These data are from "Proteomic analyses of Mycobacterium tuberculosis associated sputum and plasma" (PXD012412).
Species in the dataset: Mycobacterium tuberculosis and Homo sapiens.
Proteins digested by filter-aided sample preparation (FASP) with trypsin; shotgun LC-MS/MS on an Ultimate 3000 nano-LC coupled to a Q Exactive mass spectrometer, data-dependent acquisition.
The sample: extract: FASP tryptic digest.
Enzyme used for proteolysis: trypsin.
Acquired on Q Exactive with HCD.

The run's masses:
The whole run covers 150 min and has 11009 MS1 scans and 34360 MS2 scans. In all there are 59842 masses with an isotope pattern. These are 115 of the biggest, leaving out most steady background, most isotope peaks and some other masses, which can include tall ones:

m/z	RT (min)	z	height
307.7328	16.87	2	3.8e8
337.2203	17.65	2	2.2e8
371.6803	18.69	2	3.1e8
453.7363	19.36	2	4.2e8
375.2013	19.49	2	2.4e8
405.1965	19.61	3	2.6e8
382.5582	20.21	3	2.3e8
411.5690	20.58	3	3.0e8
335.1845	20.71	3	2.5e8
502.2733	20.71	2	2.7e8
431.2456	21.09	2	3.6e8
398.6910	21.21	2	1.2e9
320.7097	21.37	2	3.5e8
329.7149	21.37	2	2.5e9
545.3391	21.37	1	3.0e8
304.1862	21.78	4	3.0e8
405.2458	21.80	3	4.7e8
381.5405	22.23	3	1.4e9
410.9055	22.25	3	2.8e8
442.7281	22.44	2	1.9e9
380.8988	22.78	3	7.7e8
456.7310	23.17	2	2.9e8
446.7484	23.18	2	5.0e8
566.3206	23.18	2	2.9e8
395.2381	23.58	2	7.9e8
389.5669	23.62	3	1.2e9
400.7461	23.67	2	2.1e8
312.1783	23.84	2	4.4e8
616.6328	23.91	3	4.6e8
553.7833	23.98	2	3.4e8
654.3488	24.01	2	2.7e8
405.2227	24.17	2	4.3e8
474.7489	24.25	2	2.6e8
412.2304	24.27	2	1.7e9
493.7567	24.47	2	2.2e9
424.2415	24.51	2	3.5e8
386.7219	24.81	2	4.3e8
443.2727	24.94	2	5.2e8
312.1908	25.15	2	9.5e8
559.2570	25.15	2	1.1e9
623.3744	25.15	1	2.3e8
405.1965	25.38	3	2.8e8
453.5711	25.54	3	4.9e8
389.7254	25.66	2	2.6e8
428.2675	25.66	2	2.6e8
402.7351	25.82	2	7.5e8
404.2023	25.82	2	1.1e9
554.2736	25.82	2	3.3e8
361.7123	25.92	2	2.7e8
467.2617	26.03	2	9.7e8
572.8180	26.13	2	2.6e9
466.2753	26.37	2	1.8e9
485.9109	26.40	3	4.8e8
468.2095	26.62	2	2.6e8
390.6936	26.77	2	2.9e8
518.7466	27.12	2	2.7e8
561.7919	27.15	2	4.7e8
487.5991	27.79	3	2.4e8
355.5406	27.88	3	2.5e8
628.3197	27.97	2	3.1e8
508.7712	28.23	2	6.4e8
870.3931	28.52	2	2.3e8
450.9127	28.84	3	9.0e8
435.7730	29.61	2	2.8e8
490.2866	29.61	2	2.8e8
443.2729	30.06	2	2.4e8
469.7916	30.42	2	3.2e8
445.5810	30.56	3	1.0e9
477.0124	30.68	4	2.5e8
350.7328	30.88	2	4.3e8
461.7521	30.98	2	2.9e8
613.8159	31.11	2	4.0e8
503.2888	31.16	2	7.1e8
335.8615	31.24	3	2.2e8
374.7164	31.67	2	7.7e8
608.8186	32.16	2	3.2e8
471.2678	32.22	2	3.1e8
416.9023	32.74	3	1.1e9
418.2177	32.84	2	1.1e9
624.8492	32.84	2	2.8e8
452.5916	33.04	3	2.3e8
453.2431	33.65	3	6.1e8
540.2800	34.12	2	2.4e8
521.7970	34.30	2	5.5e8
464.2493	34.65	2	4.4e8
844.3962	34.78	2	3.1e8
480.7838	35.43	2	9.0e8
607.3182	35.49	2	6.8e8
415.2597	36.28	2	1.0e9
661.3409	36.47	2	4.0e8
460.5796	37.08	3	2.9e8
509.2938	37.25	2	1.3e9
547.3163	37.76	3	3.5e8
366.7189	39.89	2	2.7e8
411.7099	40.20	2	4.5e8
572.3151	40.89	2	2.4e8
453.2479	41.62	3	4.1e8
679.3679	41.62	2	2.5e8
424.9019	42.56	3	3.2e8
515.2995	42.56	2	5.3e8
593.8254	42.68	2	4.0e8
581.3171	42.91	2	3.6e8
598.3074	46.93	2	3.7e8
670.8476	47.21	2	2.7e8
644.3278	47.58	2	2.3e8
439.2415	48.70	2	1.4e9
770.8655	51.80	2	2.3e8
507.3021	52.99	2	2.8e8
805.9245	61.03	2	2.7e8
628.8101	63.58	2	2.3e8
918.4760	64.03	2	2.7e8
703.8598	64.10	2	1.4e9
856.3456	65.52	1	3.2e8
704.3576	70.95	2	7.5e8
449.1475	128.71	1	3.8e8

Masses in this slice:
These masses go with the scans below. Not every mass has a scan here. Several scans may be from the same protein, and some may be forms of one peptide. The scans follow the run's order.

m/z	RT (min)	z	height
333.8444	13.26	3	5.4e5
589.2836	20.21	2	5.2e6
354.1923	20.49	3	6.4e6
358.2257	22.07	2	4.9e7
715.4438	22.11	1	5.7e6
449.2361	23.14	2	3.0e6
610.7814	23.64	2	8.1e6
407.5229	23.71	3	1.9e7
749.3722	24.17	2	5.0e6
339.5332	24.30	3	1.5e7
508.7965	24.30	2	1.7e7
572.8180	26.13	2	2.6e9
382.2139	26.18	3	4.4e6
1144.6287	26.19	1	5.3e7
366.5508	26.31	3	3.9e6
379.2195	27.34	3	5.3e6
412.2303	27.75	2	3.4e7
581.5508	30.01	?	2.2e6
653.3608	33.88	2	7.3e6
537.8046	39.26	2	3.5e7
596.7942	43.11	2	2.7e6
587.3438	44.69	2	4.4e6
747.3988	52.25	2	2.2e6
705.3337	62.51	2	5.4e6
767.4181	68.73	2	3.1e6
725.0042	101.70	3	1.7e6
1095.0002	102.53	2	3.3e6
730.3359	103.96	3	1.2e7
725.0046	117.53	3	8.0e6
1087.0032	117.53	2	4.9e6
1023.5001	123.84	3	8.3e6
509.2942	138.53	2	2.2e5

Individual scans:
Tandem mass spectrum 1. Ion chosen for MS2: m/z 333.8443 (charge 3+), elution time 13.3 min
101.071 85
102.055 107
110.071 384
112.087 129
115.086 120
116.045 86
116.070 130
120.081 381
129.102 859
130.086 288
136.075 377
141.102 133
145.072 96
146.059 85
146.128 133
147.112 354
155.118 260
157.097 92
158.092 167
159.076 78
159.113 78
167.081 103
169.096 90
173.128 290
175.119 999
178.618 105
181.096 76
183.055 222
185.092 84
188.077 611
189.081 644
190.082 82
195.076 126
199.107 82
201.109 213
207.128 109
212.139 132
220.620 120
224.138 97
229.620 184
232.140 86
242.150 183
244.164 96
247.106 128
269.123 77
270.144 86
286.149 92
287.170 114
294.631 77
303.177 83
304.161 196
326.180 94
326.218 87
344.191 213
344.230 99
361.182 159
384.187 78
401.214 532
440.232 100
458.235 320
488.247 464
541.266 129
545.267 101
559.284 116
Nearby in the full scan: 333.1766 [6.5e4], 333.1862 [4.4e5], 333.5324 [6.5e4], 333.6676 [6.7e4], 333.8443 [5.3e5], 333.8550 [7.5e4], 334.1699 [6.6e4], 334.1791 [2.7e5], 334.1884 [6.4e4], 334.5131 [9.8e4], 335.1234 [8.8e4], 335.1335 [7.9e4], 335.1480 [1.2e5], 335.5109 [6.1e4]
ID: KQSPASPER - 0.99
Protein: Keratin, type I cytoskeletal 13 (KRT13, P13646) (or a close relative), a common contaminant
Fragment assignments:
* 101.071 = imm. Q
* 102.055 = imm. E
* 112.087 = imm. R-NH3
* 120.081 = b(2)-H2O++
* 158.092 = y(1)-NH3
* 175.119 = y(1)
* 201.109 = y(3)++
* 286.149 = y(2)-H2O
* 304.161 = y(2)
* 326.180 = b(3)-H2O
* 344.191 = b(3)
* 384.187 = y(3)-NH3
* 401.214 = y(3)
* 488.247 = y(4)
* 541.266 = y(5)-H2O
* 559.284 = y(5)

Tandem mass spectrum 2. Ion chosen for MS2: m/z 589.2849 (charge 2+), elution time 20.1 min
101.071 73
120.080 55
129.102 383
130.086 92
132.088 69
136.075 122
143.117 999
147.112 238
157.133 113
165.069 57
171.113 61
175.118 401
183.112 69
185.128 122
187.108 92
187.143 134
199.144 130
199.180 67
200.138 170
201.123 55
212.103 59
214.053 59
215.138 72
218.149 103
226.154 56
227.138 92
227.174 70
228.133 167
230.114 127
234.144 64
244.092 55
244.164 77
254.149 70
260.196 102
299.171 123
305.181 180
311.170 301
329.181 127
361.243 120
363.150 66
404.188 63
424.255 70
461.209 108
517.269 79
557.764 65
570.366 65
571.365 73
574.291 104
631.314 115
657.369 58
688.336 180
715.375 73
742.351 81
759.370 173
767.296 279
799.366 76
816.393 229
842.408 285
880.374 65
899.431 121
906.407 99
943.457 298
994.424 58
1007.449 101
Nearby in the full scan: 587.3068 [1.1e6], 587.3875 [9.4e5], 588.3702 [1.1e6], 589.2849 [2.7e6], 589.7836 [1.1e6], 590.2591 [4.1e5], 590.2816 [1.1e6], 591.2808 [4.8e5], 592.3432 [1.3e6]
ID: [+57.0215]-ITM[+15.9949]QNLNDR - 0.70 / other - 0.30
Protein: Keratin, type I cytoskeletal 13 (KRT13, P13646) (or a close relative), a common contaminant, if the peptide is right
Fragment assignments:
* 101.071 = imm. Q
* 143.117 = a(1)
* 171.113 = b(1)
* 175.118 = y(1)
* 244.164 = a(2)
* 254.149 = b(2)-H2O
* 404.188 = y(3)
* 517.269 = y(4)
* 631.314 = y(5)
* 742.351 = y(6)-NH3
* 759.370 = y(6)
* 842.408 = y(7)-CH4SO
* 906.407 = y(7)
* 943.457 = y(8)-CH4SO
* 1007.449 = y(8)

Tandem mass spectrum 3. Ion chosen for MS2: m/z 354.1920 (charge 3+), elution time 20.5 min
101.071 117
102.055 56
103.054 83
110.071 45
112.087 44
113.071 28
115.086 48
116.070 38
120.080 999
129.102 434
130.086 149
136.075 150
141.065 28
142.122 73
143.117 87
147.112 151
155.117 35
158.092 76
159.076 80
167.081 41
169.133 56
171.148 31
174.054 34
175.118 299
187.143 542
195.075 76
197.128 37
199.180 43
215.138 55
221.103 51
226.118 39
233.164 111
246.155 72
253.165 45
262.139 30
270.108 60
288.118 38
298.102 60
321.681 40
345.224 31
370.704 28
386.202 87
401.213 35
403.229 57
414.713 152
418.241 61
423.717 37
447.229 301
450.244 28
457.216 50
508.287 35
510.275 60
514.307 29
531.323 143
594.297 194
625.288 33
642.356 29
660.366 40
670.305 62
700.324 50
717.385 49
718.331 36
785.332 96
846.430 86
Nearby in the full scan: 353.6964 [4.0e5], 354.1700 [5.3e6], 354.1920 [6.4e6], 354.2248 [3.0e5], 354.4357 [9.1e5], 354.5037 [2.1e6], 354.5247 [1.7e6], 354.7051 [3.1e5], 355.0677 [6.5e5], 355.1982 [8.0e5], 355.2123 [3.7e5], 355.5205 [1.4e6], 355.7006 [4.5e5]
ID: TIE[+57.0215]ELRDK - 0.65 / TIEE[+57.0215]LRDK - 0.05 / other - 0.30
Too few site-determining ions to place the modification firmly.
Protein: Keratin, type I cytoskeletal 13 (KRT13, P13646) (or a close relative), a common contaminant, if the peptide is right
Fragment assignments (best match):
* 102.055 = imm. E
* 112.087 = imm. R-NH3
* 129.102 = y(1)-H2O
* 130.086 = y(1)-NH3
* 147.112 = y(1)
* 187.143 = a(2)
* 197.128 = b(2)-H2O
* 215.138 = b(2)
* 262.139 = y(2)
* 321.681 = y(5)-H2O++
* 401.213 = y(3)-NH3
* 414.713 = y(6)-H2O++
* 418.241 = y(3)
* 423.717 = y(6)++
* 531.323 = y(4)
* 642.356 = y(5)-H2O
* 660.366 = y(5)
* 846.430 = y(6)

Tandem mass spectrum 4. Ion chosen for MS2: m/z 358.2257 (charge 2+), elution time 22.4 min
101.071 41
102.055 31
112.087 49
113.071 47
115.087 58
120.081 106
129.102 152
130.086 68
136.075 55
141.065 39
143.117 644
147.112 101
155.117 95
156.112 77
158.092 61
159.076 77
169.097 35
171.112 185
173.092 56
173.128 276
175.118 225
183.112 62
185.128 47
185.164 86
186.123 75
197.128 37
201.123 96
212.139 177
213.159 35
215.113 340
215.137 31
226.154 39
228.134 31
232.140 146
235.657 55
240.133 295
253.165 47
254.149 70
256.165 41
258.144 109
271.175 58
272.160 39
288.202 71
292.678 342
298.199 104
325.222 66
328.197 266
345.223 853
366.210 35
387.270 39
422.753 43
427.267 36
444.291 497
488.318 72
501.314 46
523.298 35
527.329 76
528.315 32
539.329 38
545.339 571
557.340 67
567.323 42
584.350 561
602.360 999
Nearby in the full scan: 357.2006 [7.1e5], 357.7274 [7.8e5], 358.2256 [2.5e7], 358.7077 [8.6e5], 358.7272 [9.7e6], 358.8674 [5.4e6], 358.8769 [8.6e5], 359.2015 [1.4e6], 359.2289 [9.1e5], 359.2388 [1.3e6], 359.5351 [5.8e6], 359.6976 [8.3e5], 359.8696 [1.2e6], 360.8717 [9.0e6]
ID: VATVLGR - 0.95
Protein: Nicastrin (NCSTN, Q92542)
Fragment assignments:
* 112.087 = imm. R-NH3
* 143.117 = a(2)
* 158.092 = y(1)-NH3
* 171.112 = b(2)
* 173.092 = AT internal
* 173.128 = TV-CO internal
* 175.118 = y(1)
* 183.112 = TV-H2O internal
* 185.164 = VL-CO internal
* 201.123 = TV internal
* 213.159 = VL internal
* 215.113 = y(2)-NH3
* 232.140 = y(2)
* 254.149 = b(3)-H2O
* 272.160 = b(3)
* 328.197 = y(3)-NH3
* 345.223 = y(3)
* 427.267 = y(4)-NH3
* 444.291 = y(4)
* 527.329 = y(5)-H2O
* 528.315 = y(5)-NH3
* 545.339 = y(5)

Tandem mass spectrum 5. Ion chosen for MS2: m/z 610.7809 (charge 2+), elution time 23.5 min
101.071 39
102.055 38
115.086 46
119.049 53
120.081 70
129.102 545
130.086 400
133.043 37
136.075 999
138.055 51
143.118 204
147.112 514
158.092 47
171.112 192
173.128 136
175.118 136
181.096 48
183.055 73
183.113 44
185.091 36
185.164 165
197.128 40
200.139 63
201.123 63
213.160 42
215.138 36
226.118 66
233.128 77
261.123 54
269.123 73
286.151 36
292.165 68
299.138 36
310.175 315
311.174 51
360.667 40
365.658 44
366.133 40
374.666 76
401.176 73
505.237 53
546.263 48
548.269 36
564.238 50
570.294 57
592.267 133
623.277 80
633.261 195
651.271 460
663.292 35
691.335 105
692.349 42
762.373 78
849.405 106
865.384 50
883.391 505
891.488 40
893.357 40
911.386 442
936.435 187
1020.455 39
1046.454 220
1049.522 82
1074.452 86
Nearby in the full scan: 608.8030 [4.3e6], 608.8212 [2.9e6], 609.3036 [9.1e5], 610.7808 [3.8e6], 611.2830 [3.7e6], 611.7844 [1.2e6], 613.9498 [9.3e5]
ID: ERDYSPYYK - 0.99
Protein: Keratin, type I cytoskeletal 13 (KRT13, P13646) (or a close relative), a common contaminant
Fragment assignments:
* 102.055 = a(1)
* 129.102 = y(1)-H2O
* 130.086 = y(1)-NH3
* 136.075 = imm. Y
* 147.112 = y(1)
* 185.091 = SP internal
* 233.128 = PY-CO internal
* 261.123 = PY internal
* 269.123 = b(2)-NH3
* 286.151 = b(2)
* 292.165 = y(2)-H2O
* 310.175 = y(2)
* 365.658 = b(6)-H2O++
* 374.666 = b(6)++
* 401.176 = b(3)
* 546.263 = y(8)++
* 564.238 = b(4)
* 570.294 = y(4)
* 623.277 = a(5)
* 633.261 = b(5)-H2O
* 651.271 = b(5)
* 883.391 = a(7)
* 911.386 = b(7)
* 1046.454 = a(8)
* 1074.452 = b(8)

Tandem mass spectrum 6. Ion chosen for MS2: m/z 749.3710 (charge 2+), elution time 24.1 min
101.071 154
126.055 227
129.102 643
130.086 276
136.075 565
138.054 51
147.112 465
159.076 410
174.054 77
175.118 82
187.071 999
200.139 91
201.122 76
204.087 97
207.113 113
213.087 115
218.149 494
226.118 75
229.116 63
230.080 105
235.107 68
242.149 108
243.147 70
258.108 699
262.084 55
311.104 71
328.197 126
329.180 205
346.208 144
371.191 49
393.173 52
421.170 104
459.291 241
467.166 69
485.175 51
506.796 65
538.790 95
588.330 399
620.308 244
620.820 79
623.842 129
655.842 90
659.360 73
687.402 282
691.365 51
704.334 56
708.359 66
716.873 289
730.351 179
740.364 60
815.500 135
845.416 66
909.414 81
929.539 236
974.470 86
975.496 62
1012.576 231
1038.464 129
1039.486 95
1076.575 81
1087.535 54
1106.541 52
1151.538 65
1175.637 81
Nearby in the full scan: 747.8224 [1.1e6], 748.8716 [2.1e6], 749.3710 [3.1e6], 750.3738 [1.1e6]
ID: DAAYM[+15.9949]NKVELEAK - 0.90
Protein: Keratin, type II cytoskeletal 5 (KRT5, P13647) (or a close relative), a common contaminant
Fragment assignments:
* 129.102 = y(1)-H2O
* 130.086 = y(1)-NH3
* 136.075 = imm. Y
* 147.112 = y(1)
* 159.076 = a(2)
* 187.071 = b(2)
* 200.139 = y(2)-H2O
* 201.122 = y(2)-NH3
* 207.113 = AY-CO internal
* 218.149 = y(2)
* 229.116 = VE internal
* 235.107 = AY internal
* 258.108 = b(3)
* 262.084 = M[+15.9949]N internal
* 311.104 = YM[+15.9949] internal
* 329.180 = y(3)-H2O
* 393.173 = a(4)
* 421.170 = b(4)
* 620.820 = y(10)++
* 740.364 = precursor-H2O++
* 845.416 = b(8)-CH4SO
* 909.414 = b(8)
* 1087.535 = b(10)-CH4SO
* 1151.538 = b(10)

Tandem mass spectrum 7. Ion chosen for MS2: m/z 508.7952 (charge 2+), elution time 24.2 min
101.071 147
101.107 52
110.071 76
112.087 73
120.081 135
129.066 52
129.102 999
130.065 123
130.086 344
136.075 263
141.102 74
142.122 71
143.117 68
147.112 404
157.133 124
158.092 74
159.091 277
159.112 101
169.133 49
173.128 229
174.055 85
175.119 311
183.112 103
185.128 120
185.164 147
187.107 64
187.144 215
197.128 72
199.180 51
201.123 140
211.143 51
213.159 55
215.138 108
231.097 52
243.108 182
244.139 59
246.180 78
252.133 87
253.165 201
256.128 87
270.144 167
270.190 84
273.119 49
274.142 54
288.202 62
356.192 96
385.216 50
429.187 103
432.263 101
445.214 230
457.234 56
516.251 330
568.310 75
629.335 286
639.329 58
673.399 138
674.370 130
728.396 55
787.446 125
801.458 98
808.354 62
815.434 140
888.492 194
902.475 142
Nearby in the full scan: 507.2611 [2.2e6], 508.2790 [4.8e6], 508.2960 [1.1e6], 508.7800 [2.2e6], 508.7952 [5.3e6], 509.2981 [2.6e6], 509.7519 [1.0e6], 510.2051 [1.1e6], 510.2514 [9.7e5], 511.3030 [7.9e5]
ID: KTINQWVK - 0.99
Protein: Leukocyte elastase inhibitor (SERPINB1, P30740)
Fragment assignments:
* 101.071 = imm. Q
* 101.107 = a(1)
* 129.102 = y(1)-H2O
* 130.086 = y(1)-NH3
* 147.112 = y(1)
* 159.091 = imm. W
* 246.180 = y(2)
* 356.192 = INQ internal
* 429.187 = NQW internal
* 432.263 = y(3)
* 568.310 = b(5)-NH3
* 674.370 = y(5)
* 787.446 = y(6)
* 888.492 = y(7)

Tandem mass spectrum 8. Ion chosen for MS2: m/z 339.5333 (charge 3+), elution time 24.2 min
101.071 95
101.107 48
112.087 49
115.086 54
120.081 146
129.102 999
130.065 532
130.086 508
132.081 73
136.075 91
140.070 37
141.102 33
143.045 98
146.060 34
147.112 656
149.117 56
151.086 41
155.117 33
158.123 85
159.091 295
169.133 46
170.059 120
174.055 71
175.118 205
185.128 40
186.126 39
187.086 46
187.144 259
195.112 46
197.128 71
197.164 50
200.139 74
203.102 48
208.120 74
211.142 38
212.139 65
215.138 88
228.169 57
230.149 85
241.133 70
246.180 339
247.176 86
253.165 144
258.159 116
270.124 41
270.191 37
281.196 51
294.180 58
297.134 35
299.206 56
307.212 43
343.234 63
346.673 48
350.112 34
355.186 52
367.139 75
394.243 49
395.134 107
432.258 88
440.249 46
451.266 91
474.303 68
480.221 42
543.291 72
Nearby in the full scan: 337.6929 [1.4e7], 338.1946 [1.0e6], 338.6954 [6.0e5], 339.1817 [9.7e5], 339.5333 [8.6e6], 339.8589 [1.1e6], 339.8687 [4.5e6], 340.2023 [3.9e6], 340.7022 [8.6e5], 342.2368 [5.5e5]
Same neutral mass as scan 7, in a different charge state and at about the same time. Recurring here: that scan's y(1), y(2) and y(3).
ID: KTINQWVK - 0.98
Protein: Leukocyte elastase inhibitor (SERPINB1, P30740)
Fragment assignments:
* 101.071 = imm. Q
* 101.107 = a(1)
* 129.102 = y(1)-H2O
* 130.086 = y(1)-NH3
* 147.112 = y(1)
* 159.091 = imm. W
* 208.120 = y(3)-NH3++
* 212.139 = b(2)-H2O
* 228.169 = y(2)-H2O
* 230.149 = b(2)
* 246.180 = y(2)
* 343.234 = b(3)
* 432.258 = y(3)
* 440.249 = b(4)-NH3
* 543.291 = y(4)-NH3

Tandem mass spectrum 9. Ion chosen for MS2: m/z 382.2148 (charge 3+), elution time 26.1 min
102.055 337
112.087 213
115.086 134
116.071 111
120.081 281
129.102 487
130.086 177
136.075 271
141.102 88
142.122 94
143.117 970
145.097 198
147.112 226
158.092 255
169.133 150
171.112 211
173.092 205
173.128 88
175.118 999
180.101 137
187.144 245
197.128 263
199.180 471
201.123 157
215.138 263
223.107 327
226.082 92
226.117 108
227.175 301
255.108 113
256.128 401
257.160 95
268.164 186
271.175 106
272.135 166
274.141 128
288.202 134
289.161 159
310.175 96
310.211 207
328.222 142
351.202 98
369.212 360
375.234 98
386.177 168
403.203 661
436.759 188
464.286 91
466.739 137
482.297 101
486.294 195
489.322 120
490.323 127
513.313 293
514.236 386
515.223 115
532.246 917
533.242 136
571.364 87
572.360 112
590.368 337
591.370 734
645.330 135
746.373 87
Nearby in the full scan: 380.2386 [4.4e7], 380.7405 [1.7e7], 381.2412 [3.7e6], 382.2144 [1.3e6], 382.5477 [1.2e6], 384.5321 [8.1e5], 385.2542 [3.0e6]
ID: ILTATIENNR - 0.99
Protein: Keratin, type I cytoskeletal 13 (KRT13, P13646) (or a close relative), a common contaminant
Fragment assignments:
* 102.055 = imm. E
* 112.087 = imm. R-NH3
* 158.092 = y(1)-NH3
* 175.118 = y(1)
* 199.180 = a(2)
* 227.175 = b(2)
* 256.128 = TAT-H2O internal
* 272.135 = y(2)-NH3
* 274.141 = TAT internal
* 289.161 = y(2)
* 310.211 = b(3)-H2O
* 328.222 = b(3)
* 386.177 = y(3)-NH3
* 403.203 = y(3)
* 482.297 = b(5)-H2O
* 514.236 = y(4)-H2O
* 515.223 = y(4)-NH3
* 532.246 = y(4)
* 645.330 = y(5)
* 746.373 = y(6)

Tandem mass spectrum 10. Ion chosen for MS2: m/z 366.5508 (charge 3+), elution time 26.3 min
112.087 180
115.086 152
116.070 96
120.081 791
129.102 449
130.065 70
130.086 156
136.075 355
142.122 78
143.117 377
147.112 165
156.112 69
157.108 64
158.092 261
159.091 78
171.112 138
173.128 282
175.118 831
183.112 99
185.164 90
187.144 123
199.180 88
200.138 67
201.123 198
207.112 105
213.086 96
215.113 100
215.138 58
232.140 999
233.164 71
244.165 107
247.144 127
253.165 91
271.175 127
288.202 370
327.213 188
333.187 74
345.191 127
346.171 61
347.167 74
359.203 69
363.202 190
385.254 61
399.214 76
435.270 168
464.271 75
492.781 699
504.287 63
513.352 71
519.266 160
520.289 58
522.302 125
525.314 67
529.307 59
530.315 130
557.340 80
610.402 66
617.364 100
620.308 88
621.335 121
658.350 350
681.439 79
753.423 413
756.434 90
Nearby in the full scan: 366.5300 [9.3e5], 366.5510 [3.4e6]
ID: unidentified

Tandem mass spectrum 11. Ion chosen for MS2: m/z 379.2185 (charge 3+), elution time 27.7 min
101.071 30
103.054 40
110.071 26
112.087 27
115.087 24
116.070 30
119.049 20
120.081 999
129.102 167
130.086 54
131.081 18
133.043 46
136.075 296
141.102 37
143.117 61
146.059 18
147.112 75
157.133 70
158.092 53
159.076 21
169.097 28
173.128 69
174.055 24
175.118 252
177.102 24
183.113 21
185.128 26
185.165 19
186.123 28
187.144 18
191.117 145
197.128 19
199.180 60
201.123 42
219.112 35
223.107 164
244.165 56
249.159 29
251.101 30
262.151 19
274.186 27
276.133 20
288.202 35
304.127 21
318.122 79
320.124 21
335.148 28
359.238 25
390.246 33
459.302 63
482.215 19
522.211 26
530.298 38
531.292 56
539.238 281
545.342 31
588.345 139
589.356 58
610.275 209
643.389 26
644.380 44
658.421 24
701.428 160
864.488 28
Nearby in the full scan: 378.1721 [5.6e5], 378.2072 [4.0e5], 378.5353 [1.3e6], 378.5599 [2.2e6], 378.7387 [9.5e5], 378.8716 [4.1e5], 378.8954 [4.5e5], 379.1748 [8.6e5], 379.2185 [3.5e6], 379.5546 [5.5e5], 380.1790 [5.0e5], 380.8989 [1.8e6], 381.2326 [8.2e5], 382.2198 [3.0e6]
ID: LASYLEK[+57.0215]VR - 0.75 / other - 0.25
Protein: Keratin, type I cytoskeletal 13 (KRT13, P13646) (or a close relative), a common contaminant, if the peptide is right
Fragment assignments:
* 112.087 = imm. R-NH3
* 136.075 = imm. Y
* 157.133 = a(2)
* 158.092 = y(1)-NH3
* 175.118 = y(1)
* 185.128 = b(2)
* 244.165 = a(3)
* 274.186 = y(2)
* 459.302 = y(3)
* 530.298 = b(5)-H2O
* 588.345 = y(4)
* 701.428 = y(5)
* 864.488 = y(6)

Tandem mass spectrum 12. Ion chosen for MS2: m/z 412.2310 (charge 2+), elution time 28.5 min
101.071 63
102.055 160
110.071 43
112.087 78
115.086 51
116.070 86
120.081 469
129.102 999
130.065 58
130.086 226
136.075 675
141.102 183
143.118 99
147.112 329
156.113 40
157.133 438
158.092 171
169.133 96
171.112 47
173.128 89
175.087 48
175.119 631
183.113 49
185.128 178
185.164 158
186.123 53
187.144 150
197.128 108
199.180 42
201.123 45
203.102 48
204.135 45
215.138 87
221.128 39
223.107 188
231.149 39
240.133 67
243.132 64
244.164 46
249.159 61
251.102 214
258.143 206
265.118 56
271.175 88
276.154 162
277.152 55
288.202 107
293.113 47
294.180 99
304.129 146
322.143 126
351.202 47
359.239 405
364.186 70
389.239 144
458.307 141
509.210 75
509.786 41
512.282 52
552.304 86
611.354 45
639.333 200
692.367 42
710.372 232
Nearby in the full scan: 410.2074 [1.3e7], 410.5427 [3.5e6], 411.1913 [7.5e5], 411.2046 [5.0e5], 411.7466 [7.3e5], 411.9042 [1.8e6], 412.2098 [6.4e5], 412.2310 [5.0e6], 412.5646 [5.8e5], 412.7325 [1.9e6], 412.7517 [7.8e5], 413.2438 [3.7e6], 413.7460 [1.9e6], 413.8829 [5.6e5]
ID: LASYLEK - 0.99
Protein: Keratin, type I cytoskeletal 13 (KRT13, P13646) (or a close relative), a common contaminant
Fragment assignments:
* 102.055 = imm. E
* 129.102 = y(1)-H2O
* 130.086 = y(1)-NH3
* 136.075 = imm. Y
* 147.112 = y(1)
* 157.133 = a(2)
* 185.128 = b(2)
* 244.164 = a(3)
* 258.143 = y(2)-H2O
* 276.154 = y(2)
* 364.186 = SYL internal
* 389.239 = y(3)
* 552.304 = y(4)
* 639.333 = y(5)
* 692.367 = y(6)-H2O
* 710.372 = y(6)

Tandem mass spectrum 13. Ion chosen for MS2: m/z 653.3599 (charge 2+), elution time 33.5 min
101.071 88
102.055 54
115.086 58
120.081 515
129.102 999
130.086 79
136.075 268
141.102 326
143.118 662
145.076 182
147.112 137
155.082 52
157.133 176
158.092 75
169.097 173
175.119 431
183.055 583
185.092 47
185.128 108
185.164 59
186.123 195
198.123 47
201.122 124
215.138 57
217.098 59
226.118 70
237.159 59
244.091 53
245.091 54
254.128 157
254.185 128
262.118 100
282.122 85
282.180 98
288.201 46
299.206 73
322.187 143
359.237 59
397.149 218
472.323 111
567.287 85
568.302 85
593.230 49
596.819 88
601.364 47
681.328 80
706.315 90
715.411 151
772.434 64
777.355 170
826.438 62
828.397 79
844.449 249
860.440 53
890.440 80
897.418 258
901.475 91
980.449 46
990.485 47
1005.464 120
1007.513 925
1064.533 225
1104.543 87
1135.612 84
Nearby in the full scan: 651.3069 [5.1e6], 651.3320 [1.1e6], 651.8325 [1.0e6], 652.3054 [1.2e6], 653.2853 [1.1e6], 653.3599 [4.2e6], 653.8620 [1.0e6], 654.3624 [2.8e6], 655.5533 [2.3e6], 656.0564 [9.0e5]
ID: [+57.0215]-LKYENELALR - 0.70 / LK[+57.0215]YENELALR - 0.15 / other - 0.15
Too few site-determining ions to place the modification firmly.
Protein: Keratin, type I cytoskeletal 13 (KRT13, P13646) (or a close relative), a common contaminant
Fragment assignments (best match):
* 102.055 = imm. E
* 136.075 = imm. Y
* 143.118 = a(1)
* 158.092 = y(1)-NH3
* 175.119 = y(1)
* 282.180 = b(2)-NH3
* 288.201 = y(2)
* 299.206 = b(2)
* 359.237 = y(3)
* 472.323 = y(4)
* 568.302 = y(9)++
* 601.364 = y(5)
* 715.411 = y(6)
* 826.438 = y(7)-H2O
* 844.449 = y(7)
* 990.485 = y(8)-NH3
* 1007.513 = y(8)
* 1135.612 = y(9)

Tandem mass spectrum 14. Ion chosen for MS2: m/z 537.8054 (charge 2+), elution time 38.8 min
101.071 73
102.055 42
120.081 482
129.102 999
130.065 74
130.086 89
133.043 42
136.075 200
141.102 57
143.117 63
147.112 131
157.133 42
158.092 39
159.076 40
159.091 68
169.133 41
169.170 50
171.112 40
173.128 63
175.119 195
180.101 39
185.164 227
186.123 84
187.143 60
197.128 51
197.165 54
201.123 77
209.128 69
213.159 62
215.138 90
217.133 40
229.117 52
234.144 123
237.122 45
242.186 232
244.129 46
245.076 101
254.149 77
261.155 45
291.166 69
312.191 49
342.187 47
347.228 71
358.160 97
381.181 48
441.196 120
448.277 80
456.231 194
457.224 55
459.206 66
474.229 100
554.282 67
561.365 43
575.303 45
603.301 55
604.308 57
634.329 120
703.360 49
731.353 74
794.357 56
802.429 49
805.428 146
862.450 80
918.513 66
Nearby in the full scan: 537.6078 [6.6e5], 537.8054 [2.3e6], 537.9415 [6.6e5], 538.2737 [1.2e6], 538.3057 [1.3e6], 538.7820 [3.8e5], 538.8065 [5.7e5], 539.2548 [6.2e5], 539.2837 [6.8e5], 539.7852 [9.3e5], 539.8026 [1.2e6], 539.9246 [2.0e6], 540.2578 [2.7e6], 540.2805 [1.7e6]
ID: [+57.0215]-VLDELTLSK - 0.35 / other - 0.65
Protein: Keratin, type I cytoskeletal 13 (KRT13, P13646) (or a close relative), a common contaminant, if the peptide is right
Fragment assignments:
* 102.055 = imm. E
* 129.102 = a(1)
* 130.086 = y(1)-NH3
* 147.112 = y(1)
* 234.144 = y(2)
* 242.186 = a(2)
* 347.228 = y(3)
* 358.160 = LDE internal
* 448.277 = y(4)
* 459.206 = DELT internal
* 561.365 = y(5)
* 805.428 = y(7)
* 918.513 = y(8)

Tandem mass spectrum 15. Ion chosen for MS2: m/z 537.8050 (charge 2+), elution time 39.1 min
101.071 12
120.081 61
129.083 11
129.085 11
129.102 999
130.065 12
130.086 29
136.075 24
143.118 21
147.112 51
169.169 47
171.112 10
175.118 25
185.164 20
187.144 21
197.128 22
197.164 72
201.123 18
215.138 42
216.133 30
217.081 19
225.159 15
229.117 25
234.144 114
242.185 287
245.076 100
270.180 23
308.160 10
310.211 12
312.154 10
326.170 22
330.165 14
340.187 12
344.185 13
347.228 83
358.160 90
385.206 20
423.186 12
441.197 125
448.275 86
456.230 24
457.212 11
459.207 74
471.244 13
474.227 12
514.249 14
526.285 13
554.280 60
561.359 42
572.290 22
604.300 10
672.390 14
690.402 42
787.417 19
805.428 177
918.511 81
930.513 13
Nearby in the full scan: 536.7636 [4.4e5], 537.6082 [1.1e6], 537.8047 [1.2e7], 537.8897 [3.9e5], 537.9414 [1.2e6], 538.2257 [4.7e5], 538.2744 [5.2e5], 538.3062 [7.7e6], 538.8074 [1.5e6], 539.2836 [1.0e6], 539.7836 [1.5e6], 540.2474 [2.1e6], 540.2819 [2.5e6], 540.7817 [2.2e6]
ID: [+57.0215]-VLDELTLSK - 0.90
Protein: Keratin, type I cytoskeletal 13 (KRT13, P13646) (or a close relative), a common contaminant
Fragment assignments:
* 129.102 = a(1)
* 130.086 = y(1)-NH3
* 147.112 = y(1)
* 187.144 = LT-CO internal
* 197.128 = LT-H2O internal
* 201.123 = LS internal
* 215.138 = LT internal
* 216.133 = y(2)-H2O
* 217.081 = DE-CO internal
* 229.117 = LD internal
* 234.144 = y(2)
* 242.185 = a(2)
* 245.076 = DE internal
* 270.180 = b(2)
* 347.228 = y(3)
* 358.160 = LDE internal
* 385.206 = b(3)
* 448.275 = y(4)
* 459.207 = DELT internal
* 471.244 = LDEL internal
* 514.249 = b(4)
* 561.359 = y(5)
* 672.390 = y(6)-H2O
* 690.402 = y(6)
* 787.417 = y(7)-H2O
* 805.428 = y(7)
* 918.511 = y(8)

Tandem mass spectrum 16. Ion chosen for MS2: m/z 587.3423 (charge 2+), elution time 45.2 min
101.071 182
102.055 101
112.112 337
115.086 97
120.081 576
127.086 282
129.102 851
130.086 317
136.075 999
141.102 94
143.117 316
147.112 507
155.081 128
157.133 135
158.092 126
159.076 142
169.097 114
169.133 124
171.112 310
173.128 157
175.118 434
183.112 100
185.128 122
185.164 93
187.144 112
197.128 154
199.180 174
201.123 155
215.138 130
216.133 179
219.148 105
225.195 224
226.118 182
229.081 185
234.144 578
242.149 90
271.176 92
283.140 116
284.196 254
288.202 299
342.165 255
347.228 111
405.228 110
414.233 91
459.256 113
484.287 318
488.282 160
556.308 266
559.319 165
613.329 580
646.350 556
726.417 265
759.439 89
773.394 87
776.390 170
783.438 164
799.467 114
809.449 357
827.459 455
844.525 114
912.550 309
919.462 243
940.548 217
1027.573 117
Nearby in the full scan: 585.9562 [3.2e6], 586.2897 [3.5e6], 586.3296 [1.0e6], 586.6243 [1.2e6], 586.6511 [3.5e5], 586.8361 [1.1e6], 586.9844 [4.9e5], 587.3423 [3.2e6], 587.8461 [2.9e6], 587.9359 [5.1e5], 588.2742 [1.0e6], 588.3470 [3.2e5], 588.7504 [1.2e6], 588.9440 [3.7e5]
Relative to scan 15, the neutral mass is about 99.07 Da heavier. Shared peaks include that scan's y(1), y(2) and y(3). Moved by the same mass: scan 15's b(3) to 484.287 (b(4) here), b(4) to 613.329 (b(5) here).
ID: RVLDELTLSK - 0.99
Protein: Keratin, type I cytoskeletal 13 (KRT13, P13646) (or a close relative), a common contaminant
Fragment assignments:
* 102.055 = imm. E
* 129.102 = y(1)-H2O
* 130.086 = y(1)-NH3
* 147.112 = y(1)
* 216.133 = y(2)-H2O
* 234.144 = y(2)
* 347.228 = y(3)
* 405.228 = b(7)-H2O++
* 414.233 = b(7)++
* 484.287 = b(4)
* 613.329 = b(5)
* 726.417 = b(6)
* 799.467 = a(7)
* 809.449 = b(7)-H2O
* 827.459 = b(7)
* 912.550 = a(8)
* 940.548 = b(8)
* 1027.573 = b(9)

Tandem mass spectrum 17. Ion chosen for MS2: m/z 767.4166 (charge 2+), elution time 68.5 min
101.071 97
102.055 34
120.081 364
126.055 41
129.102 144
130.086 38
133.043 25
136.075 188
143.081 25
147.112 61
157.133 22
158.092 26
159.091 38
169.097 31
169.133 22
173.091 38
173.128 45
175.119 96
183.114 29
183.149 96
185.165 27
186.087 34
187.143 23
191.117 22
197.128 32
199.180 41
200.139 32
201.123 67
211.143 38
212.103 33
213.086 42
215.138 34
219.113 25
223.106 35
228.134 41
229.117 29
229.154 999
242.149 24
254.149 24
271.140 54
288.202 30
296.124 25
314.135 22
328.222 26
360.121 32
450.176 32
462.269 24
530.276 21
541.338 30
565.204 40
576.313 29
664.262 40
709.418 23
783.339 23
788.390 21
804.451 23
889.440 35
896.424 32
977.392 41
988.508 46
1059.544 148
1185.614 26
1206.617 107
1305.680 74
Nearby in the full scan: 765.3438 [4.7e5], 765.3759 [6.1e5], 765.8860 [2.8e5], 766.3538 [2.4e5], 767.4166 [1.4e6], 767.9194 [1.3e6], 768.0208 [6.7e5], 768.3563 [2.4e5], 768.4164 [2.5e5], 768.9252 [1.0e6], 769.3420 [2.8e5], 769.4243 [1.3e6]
ID: KIGYNPDTVAFVPI - 0.99
Protein: Elongation factor 1-alpha 1 (EEF1A1, P68104) (or a close relative)
Fragment assignments:
* 120.081 = imm. F
* 136.075 = imm. Y
* 169.133 = VP-CO internal
* 173.128 = TV-CO internal
* 183.114 = TV-H2O internal
* 191.117 = AF-CO internal
* 197.128 = VP internal
* 201.123 = TV internal
* 211.143 = y(2)-H2O
* 212.103 = NP internal
* 213.086 = PD internal
* 219.113 = AF internal
* 229.154 = y(2)
* 296.124 = PDT-H2O internal
* 314.135 = PDT internal
* 328.222 = y(3)
* 462.269 = b(4)
* 530.276 = b(10)++
* 576.313 = b(5)
* 788.390 = b(7)
* 889.440 = b(8)
* 988.508 = b(9)
* 1059.544 = b(10)
* 1206.617 = b(11)
* 1305.680 = b(12)

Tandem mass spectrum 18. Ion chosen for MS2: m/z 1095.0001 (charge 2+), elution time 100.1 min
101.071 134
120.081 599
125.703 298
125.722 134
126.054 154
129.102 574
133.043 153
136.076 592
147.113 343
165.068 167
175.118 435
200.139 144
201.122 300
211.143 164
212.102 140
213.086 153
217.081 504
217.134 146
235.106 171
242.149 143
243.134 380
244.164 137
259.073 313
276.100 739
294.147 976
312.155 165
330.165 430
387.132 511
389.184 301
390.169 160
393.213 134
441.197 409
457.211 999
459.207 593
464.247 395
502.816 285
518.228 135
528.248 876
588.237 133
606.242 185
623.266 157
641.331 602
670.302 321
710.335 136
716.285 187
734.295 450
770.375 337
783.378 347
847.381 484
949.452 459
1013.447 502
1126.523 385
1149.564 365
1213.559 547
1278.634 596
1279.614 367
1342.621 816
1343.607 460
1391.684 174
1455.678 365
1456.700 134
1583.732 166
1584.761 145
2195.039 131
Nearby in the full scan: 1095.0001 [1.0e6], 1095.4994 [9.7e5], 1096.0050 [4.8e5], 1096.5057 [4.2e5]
ID: TDLEM[+15.9949]QIESLNEELAYM[+15.9949]K - 0.99
Protein: Keratin, type I cytoskeletal 13 (KRT13, P13646) (or a close relative), a common contaminant
Fragment assignments:
* 101.071 = imm. Q
* 129.102 = y(1)-H2O
* 136.076 = imm. Y
* 147.113 = y(1)
* 201.122 = SL internal
* 217.081 = b(2)
* 235.106 = AY internal
* 242.149 = QI internal
* 243.134 = LE internal
* 276.100 = M[+15.9949]Q internal
* 294.147 = y(2)
* 312.155 = b(3)-H2O
* 330.165 = b(3)
* 389.184 = M[+15.9949]QI internal
* 390.169 = LEM[+15.9949] internal
* 393.213 = y(3)-CH4SO
* 441.197 = b(4)-H2O
* 457.211 = y(3)
* 459.207 = b(4)
* 464.247 = y(4)-CH4SO
* 518.228 = LEM[+15.9949]Q internal
* 528.248 = y(4)
* 588.237 = b(5)-H2O
* 606.242 = b(5)
* 641.331 = y(5)
* 670.302 = b(6)-CH4SO
* 716.285 = b(6)-H2O
* 734.295 = b(6)
* 770.375 = y(6)
* 783.378 = y(13)-H2O++
* 847.381 = b(7)
* 1013.447 = y(8)
* 1126.523 = y(9)
* 1213.559 = y(10)
* 1342.621 = y(11)
* 1455.678 = y(12)
* 1583.732 = y(13)

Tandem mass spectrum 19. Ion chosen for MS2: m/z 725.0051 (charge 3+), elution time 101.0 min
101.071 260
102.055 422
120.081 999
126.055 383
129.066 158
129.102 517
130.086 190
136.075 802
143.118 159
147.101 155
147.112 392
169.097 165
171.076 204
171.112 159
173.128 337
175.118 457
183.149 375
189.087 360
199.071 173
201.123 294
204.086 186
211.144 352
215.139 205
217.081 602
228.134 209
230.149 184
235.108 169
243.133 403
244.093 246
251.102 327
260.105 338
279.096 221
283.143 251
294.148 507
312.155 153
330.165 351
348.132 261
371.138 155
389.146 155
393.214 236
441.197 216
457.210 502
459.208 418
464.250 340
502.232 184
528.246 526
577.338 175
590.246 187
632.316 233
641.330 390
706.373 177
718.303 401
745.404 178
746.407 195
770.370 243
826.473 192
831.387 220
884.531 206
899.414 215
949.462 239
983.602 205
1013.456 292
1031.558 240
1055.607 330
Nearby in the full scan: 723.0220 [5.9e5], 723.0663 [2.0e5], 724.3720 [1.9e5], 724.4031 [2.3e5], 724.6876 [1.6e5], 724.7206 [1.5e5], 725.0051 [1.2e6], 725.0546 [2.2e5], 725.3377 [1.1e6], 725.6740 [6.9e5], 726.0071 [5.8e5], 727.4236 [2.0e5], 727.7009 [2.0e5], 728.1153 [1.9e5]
Compared with scan 18, the neutral mass is about 15.99 Da lighter. The peaks in common include that scan's b(4), y(1), y(2), y(3), y(4), y(5), y(6) and y(8). Shifted by that mass: scan 18's b(5) to 590.246, b(6) to 718.303, b(7) to 831.387.
ID: TDLEMQIESLNEELAYM[+15.9949]K - 0.99
Protein: Keratin, type I cytoskeletal 13 (KRT13, P13646) (or a close relative), a common contaminant
Fragment assignments:
* 101.071 = imm. Q
* 102.055 = imm. E
* 129.102 = y(1)-H2O
* 130.086 = y(1)-NH3
* 136.075 = imm. Y
* 147.112 = y(1)
* 189.087 = a(2)
* 199.071 = b(2)-H2O
* 217.081 = b(2)
* 230.149 = y(2)-CH4SO
* 294.148 = y(2)
* 312.155 = b(3)-H2O
* 330.165 = b(3)
* 371.138 = EMQ-H2O internal
* 389.146 = EMQ internal
* 393.214 = y(3)-CH4SO
* 441.197 = b(4)-H2O
* 457.210 = y(3)
* 459.208 = b(4)
* 464.250 = y(4)-CH4SO
* 502.232 = LEMQ internal
* 528.246 = y(4)
* 590.246 = b(5)
* 641.330 = y(5)
* 706.373 = y(6)-CH4SO
* 718.303 = b(6)
* 770.370 = y(6)
* 831.387 = b(7)
* 899.414 = y(7)
* 949.462 = y(8)-CH4SO
* 1013.456 = y(8)

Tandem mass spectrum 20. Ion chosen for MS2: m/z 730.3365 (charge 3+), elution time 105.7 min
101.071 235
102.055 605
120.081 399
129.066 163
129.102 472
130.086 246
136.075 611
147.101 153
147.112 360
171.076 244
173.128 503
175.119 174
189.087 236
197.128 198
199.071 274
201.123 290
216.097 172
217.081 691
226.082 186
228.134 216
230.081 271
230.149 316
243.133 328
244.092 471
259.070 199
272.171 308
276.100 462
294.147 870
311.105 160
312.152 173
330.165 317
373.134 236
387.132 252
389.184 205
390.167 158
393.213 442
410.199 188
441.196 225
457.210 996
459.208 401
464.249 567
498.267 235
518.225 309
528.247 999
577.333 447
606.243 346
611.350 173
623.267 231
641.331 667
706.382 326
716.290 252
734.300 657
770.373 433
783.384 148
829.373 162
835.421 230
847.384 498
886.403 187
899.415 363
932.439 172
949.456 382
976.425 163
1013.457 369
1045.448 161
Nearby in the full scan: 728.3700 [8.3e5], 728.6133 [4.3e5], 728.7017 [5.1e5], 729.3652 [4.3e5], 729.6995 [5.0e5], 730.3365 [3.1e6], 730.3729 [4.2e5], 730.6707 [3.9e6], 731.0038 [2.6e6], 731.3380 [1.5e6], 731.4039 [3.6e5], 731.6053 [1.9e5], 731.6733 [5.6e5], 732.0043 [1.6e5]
The same neutral mass as scan 18, at another charge, but 6 min later. Recurring here: scan 18's b(7), y(1), y(2), y(3), y(4), y(5), y(6) and y(8).
ID: TDLEM[+15.9949]QIESLNEELAYM[+15.9949]K - 0.99
Protein: Keratin, type I cytoskeletal 13 (KRT13, P13646) (or a close relative), a common contaminant
Fragment assignments:
* 101.071 = imm. Q
* 102.055 = imm. E
* 129.102 = y(1)-H2O
* 130.086 = y(1)-NH3
* 136.075 = imm. Y
* 147.112 = y(1)
* 173.128 = SL-CO internal
* 189.087 = a(2)
* 199.071 = b(2)-H2O
* 201.123 = SL internal
* 216.097 = NE-CO internal
* 217.081 = b(2)
* 226.082 = NE-H2O internal
* 228.134 = LN internal
* 230.149 = y(2)-CH4SO
* 243.133 = LE internal
* 244.092 = NE internal
* 276.100 = M[+15.9949]Q internal
* 294.147 = y(2)
* 311.105 = YM[+15.9949] internal
* 312.152 = b(3)-H2O
* 330.165 = b(3)
* 373.134 = NEE internal
* 389.184 = M[+15.9949]QI internal
* 390.167 = LEM[+15.9949] internal
* 393.213 = y(3)-CH4SO
* 441.196 = b(4)-H2O
* 457.210 = y(3)
* 459.208 = b(4)
* 464.249 = y(4)-CH4SO
* 518.225 = LEM[+15.9949]Q internal
* 528.247 = y(4)
* 577.333 = y(5)-CH4SO
* 606.243 = b(5)
* 641.331 = y(5)
* 716.290 = b(6)-H2O
* 734.300 = b(6)
* 770.373 = y(6)
* 783.384 = y(13)-H2O++
* 829.373 = b(7)-H2O
* 835.421 = y(7)-CH4SO
* 847.384 = b(7)
* 899.415 = y(7)
* 949.456 = y(8)-CH4SO
* 976.425 = b(8)
* 1013.457 = y(8)
* 1045.448 = b(9)-H2O

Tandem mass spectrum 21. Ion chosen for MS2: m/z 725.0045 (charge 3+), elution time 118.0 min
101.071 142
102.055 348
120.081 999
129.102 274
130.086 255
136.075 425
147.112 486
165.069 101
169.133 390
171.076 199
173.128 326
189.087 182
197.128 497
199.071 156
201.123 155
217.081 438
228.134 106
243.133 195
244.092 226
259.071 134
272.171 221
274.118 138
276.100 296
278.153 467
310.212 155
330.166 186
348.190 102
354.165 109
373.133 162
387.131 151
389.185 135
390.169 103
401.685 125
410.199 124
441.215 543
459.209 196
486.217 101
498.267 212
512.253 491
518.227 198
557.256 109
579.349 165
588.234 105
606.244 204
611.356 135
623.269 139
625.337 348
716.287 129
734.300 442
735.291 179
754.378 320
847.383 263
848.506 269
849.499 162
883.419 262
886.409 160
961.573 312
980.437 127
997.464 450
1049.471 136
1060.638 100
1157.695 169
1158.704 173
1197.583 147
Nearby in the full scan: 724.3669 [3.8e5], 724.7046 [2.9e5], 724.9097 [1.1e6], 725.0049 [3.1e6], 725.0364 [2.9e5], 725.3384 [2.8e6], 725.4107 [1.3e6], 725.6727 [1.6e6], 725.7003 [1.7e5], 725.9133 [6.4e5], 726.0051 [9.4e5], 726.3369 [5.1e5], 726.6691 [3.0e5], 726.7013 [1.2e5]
Same precursor as scan 19, but 17 min later. A modification may sit on another residue here, which would move the fragments between the two sites. Recurring here: that scan's b(2), b(3), b(4) and y(1).
ID: TDLEM[+15.9949]QIESLNEELAYMK - 0.99
Protein: Keratin, type I cytoskeletal 13 (KRT13, P13646) (or a close relative), a common contaminant
Fragment assignments:
* 101.071 = imm. Q
* 102.055 = imm. E
* 129.102 = y(1)-H2O
* 130.086 = y(1)-NH3
* 136.075 = imm. Y
* 147.112 = y(1)
* 173.128 = SL-CO internal
* 189.087 = a(2)
* 199.071 = b(2)-H2O
* 201.123 = SL internal
* 217.081 = b(2)
* 228.134 = LN internal
* 243.133 = LE internal
* 244.092 = NE internal
* 276.100 = M[+15.9949]Q internal
* 278.153 = y(2)
* 330.166 = b(3)
* 348.190 = LAY internal
* 373.133 = NEE internal
* 389.185 = M[+15.9949]QI internal
* 390.169 = LEM[+15.9949] internal
* 441.215 = y(3)
* 459.209 = b(4)
* 486.217 = LNEE internal
* 512.253 = y(4)
* 518.227 = LEM[+15.9949]Q internal
* 588.234 = b(5)-H2O
* 606.244 = b(5)
* 625.337 = y(5)
* 716.287 = b(6)-H2O
* 734.300 = b(6)
* 754.378 = y(6)
* 847.383 = b(7)
* 883.419 = y(7)
* 980.437 = y(8)-NH3
* 997.464 = y(8)
* 1197.583 = y(10)

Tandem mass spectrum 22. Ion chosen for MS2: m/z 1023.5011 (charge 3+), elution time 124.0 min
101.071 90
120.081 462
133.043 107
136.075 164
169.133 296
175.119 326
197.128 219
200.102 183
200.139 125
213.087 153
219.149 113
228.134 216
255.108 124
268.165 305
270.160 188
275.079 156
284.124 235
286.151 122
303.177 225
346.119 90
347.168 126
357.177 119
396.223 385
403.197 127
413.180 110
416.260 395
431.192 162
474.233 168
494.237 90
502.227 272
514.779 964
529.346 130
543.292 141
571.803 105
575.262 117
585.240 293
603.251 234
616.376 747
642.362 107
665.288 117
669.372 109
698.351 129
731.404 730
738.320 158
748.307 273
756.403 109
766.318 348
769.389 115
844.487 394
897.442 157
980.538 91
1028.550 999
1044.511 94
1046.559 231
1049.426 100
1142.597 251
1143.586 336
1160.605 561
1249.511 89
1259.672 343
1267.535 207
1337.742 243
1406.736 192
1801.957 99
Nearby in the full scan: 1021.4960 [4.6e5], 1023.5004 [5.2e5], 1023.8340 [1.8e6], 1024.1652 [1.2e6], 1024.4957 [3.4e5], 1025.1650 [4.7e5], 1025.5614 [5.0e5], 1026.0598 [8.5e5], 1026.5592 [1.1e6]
ID: GGC[+57.0215]ASGLYPDAFAPVAQFVNW[+15.9949]IDSIIQR - 0.90
Protein: Neutrophil elastase (ELANE, P08246)
Fragment assignments:
* 101.071 = imm. Q
* 120.081 = imm. F
* 133.043 = imm. C(cam)
* 136.075 = imm. Y
* 169.133 = PV-CO internal
* 175.119 = y(1)
* 197.128 = PV internal
* 200.102 = AQ internal
* 213.087 = PD internal
* 268.165 = APV internal
* 275.079 = b(3)
* 284.124 = PDA internal
* 286.151 = y(2)-NH3
* 303.177 = y(2)
* 346.119 = b(4)
* 347.168 = AQF internal
* 396.223 = PVAQ internal
* 416.260 = y(3)
* 431.192 = W[+15.9949]ID internal
* 502.227 = PDAFA internal
* 514.779 = y(8)-H2O++
* 529.346 = y(4)
* 543.292 = PVAQF internal
* 571.803 = y(9)-H2O++
* 575.262 = a(7)
* 585.240 = b(7)-H2O
* 603.251 = b(7)
* 616.376 = y(5)
* 642.362 = PVAQFV internal
* 731.404 = y(6)
* 738.320 = a(8)
* 748.307 = b(8)-H2O
* 766.318 = b(8)
* 844.487 = y(7)
* 1028.550 = y(8)-H2O
* 1046.559 = y(8)
* 1049.426 = b(11)
* 1142.597 = y(9)-H2O
* 1143.586 = y(9)-NH3
* 1160.605 = y(9)
* 1259.672 = y(10)
* 1267.535 = b(13)
* 1406.736 = y(11)
* 1801.957 = y(15)

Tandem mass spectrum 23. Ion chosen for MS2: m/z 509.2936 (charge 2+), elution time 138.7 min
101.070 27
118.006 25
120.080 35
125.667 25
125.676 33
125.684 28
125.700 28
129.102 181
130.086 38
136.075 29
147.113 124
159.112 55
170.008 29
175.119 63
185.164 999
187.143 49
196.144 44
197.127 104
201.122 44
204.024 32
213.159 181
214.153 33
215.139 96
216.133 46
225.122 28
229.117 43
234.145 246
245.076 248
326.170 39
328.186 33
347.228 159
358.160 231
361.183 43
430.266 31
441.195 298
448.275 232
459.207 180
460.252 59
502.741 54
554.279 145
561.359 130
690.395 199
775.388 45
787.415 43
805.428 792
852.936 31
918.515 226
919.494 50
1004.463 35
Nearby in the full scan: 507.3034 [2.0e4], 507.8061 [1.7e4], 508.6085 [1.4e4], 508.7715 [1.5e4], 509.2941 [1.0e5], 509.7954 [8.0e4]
Compared with scan 15, this peptide measures about 57.02 Da lighter. Shared peaks include scan 15's y(1), y(2), y(3), y(4), y(5), y(6), y(7) and y(8). Moved by the same mass: that scan's b(2) to 213.159, b(3) to 328.186.
ID: VLDELTLSK - 0.99
Protein: Keratin, type I cytoskeletal 13 (KRT13, P13646) (or a close relative), a common contaminant
Fragment assignments:
* 129.102 = y(1)-H2O
* 130.086 = y(1)-NH3
* 147.113 = y(1)
* 185.164 = a(2)
* 187.143 = LT-CO internal
* 197.127 = LT-H2O internal
* 201.122 = LS internal
* 213.159 = b(2)
* 215.139 = LT internal
* 216.133 = y(2)-H2O
* 229.117 = LD internal
* 234.145 = y(2)
* 245.076 = DE internal
* 328.186 = b(3)
* 347.228 = y(3)
* 358.160 = LDE internal
* 430.266 = y(4)-H2O
* 448.275 = y(4)
* 459.207 = DELT internal
* 561.359 = y(5)
* 690.395 = y(6)
* 787.415 = y(7)-H2O
* 805.428 = y(7)
* 918.515 = y(8)

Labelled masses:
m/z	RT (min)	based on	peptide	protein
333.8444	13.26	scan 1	KQSPASPER	KRT13 (or a close relative), a contaminant
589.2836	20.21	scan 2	[+57.0215]-ITM[+15.9949]QNLNDR (uncertain)	KRT13 (or a close relative), a contaminant, if the peptide is right
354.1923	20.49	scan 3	TIE[+57.0215]ELRDK (uncertain)	KRT13 (or a close relative), a contaminant, if the peptide is right
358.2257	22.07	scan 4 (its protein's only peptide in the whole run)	VATVLGR	NCSTN (rests on one peptide)
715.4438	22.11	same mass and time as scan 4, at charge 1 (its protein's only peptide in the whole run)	VATVLGR	NCSTN (rests on one peptide)
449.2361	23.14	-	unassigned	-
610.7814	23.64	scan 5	ERDYSPYYK	KRT13 (or a close relative), a contaminant
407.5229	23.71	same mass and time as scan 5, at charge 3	ERDYSPYYK	KRT13 (or a close relative), a contaminant
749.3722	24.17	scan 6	DAAYM[+15.9949]NKVELEAK	KRT5 (or a close relative), a contaminant
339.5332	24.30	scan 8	KTINQWVK	SERPINB1
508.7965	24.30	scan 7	KTINQWVK	SERPINB1
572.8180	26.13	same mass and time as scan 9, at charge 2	ILTATIENNR	KRT13 (or a close relative), a contaminant
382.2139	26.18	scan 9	ILTATIENNR	KRT13 (or a close relative), a contaminant
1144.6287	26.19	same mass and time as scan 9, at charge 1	ILTATIENNR	KRT13 (or a close relative), a contaminant
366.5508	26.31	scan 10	unassigned	-
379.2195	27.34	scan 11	LASYLEK[+57.0215]VR (uncertain)	KRT13 (or a close relative), a contaminant, if the peptide is right
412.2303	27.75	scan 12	LASYLEK	KRT13 (or a close relative), a contaminant
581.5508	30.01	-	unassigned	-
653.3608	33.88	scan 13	[+57.0215]-LKYENELALR (site uncertain)	KRT13 (or a close relative), a contaminant
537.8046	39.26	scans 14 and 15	[+57.0215]-VLDELTLSK	KRT13 (or a close relative), a contaminant
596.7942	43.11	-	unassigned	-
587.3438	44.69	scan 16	RVLDELTLSK	KRT13 (or a close relative), a contaminant
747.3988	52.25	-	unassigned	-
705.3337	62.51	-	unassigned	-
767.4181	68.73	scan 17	KIGYNPDTVAFVPI	EEF1A1 (or a close relative)
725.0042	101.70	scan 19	TDLEMQIESLNEELAYM[+15.9949]K	KRT13 (or a close relative), a contaminant
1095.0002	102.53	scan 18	TDLEM[+15.9949]QIESLNEELAYM[+15.9949]K	KRT13 (or a close relative), a contaminant
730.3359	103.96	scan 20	TDLEM[+15.9949]QIESLNEELAYM[+15.9949]K	KRT13 (or a close relative), a contaminant
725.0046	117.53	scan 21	TDLEM[+15.9949]QIESLNEELAYMK	KRT13 (or a close relative), a contaminant
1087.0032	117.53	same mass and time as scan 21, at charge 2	TDLEM[+15.9949]QIESLNEELAYMK	KRT13 (or a close relative), a contaminant
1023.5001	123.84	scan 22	GGC[+57.0215]ASGLYPDAFAPVAQFVNW[+15.9949]IDSIIQR	ELANE
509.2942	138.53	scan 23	VLDELTLSK	KRT13 (or a close relative), a contaminant

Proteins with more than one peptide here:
- Scans 1, 5, 9, 12, 13, 15, 16, 18, 19, 20, 21 and 23: 8 peptides of Keratin, type I cytoskeletal 13 (KRT13, P13646), a common contaminant. These scans cover residues 115-121, 142-157, 166-175, 192-201 and 213-240 of its 458 residues. 3 of the peptides could also come from a close relative. Scans 2, 3, 11 and 14 may belong here too.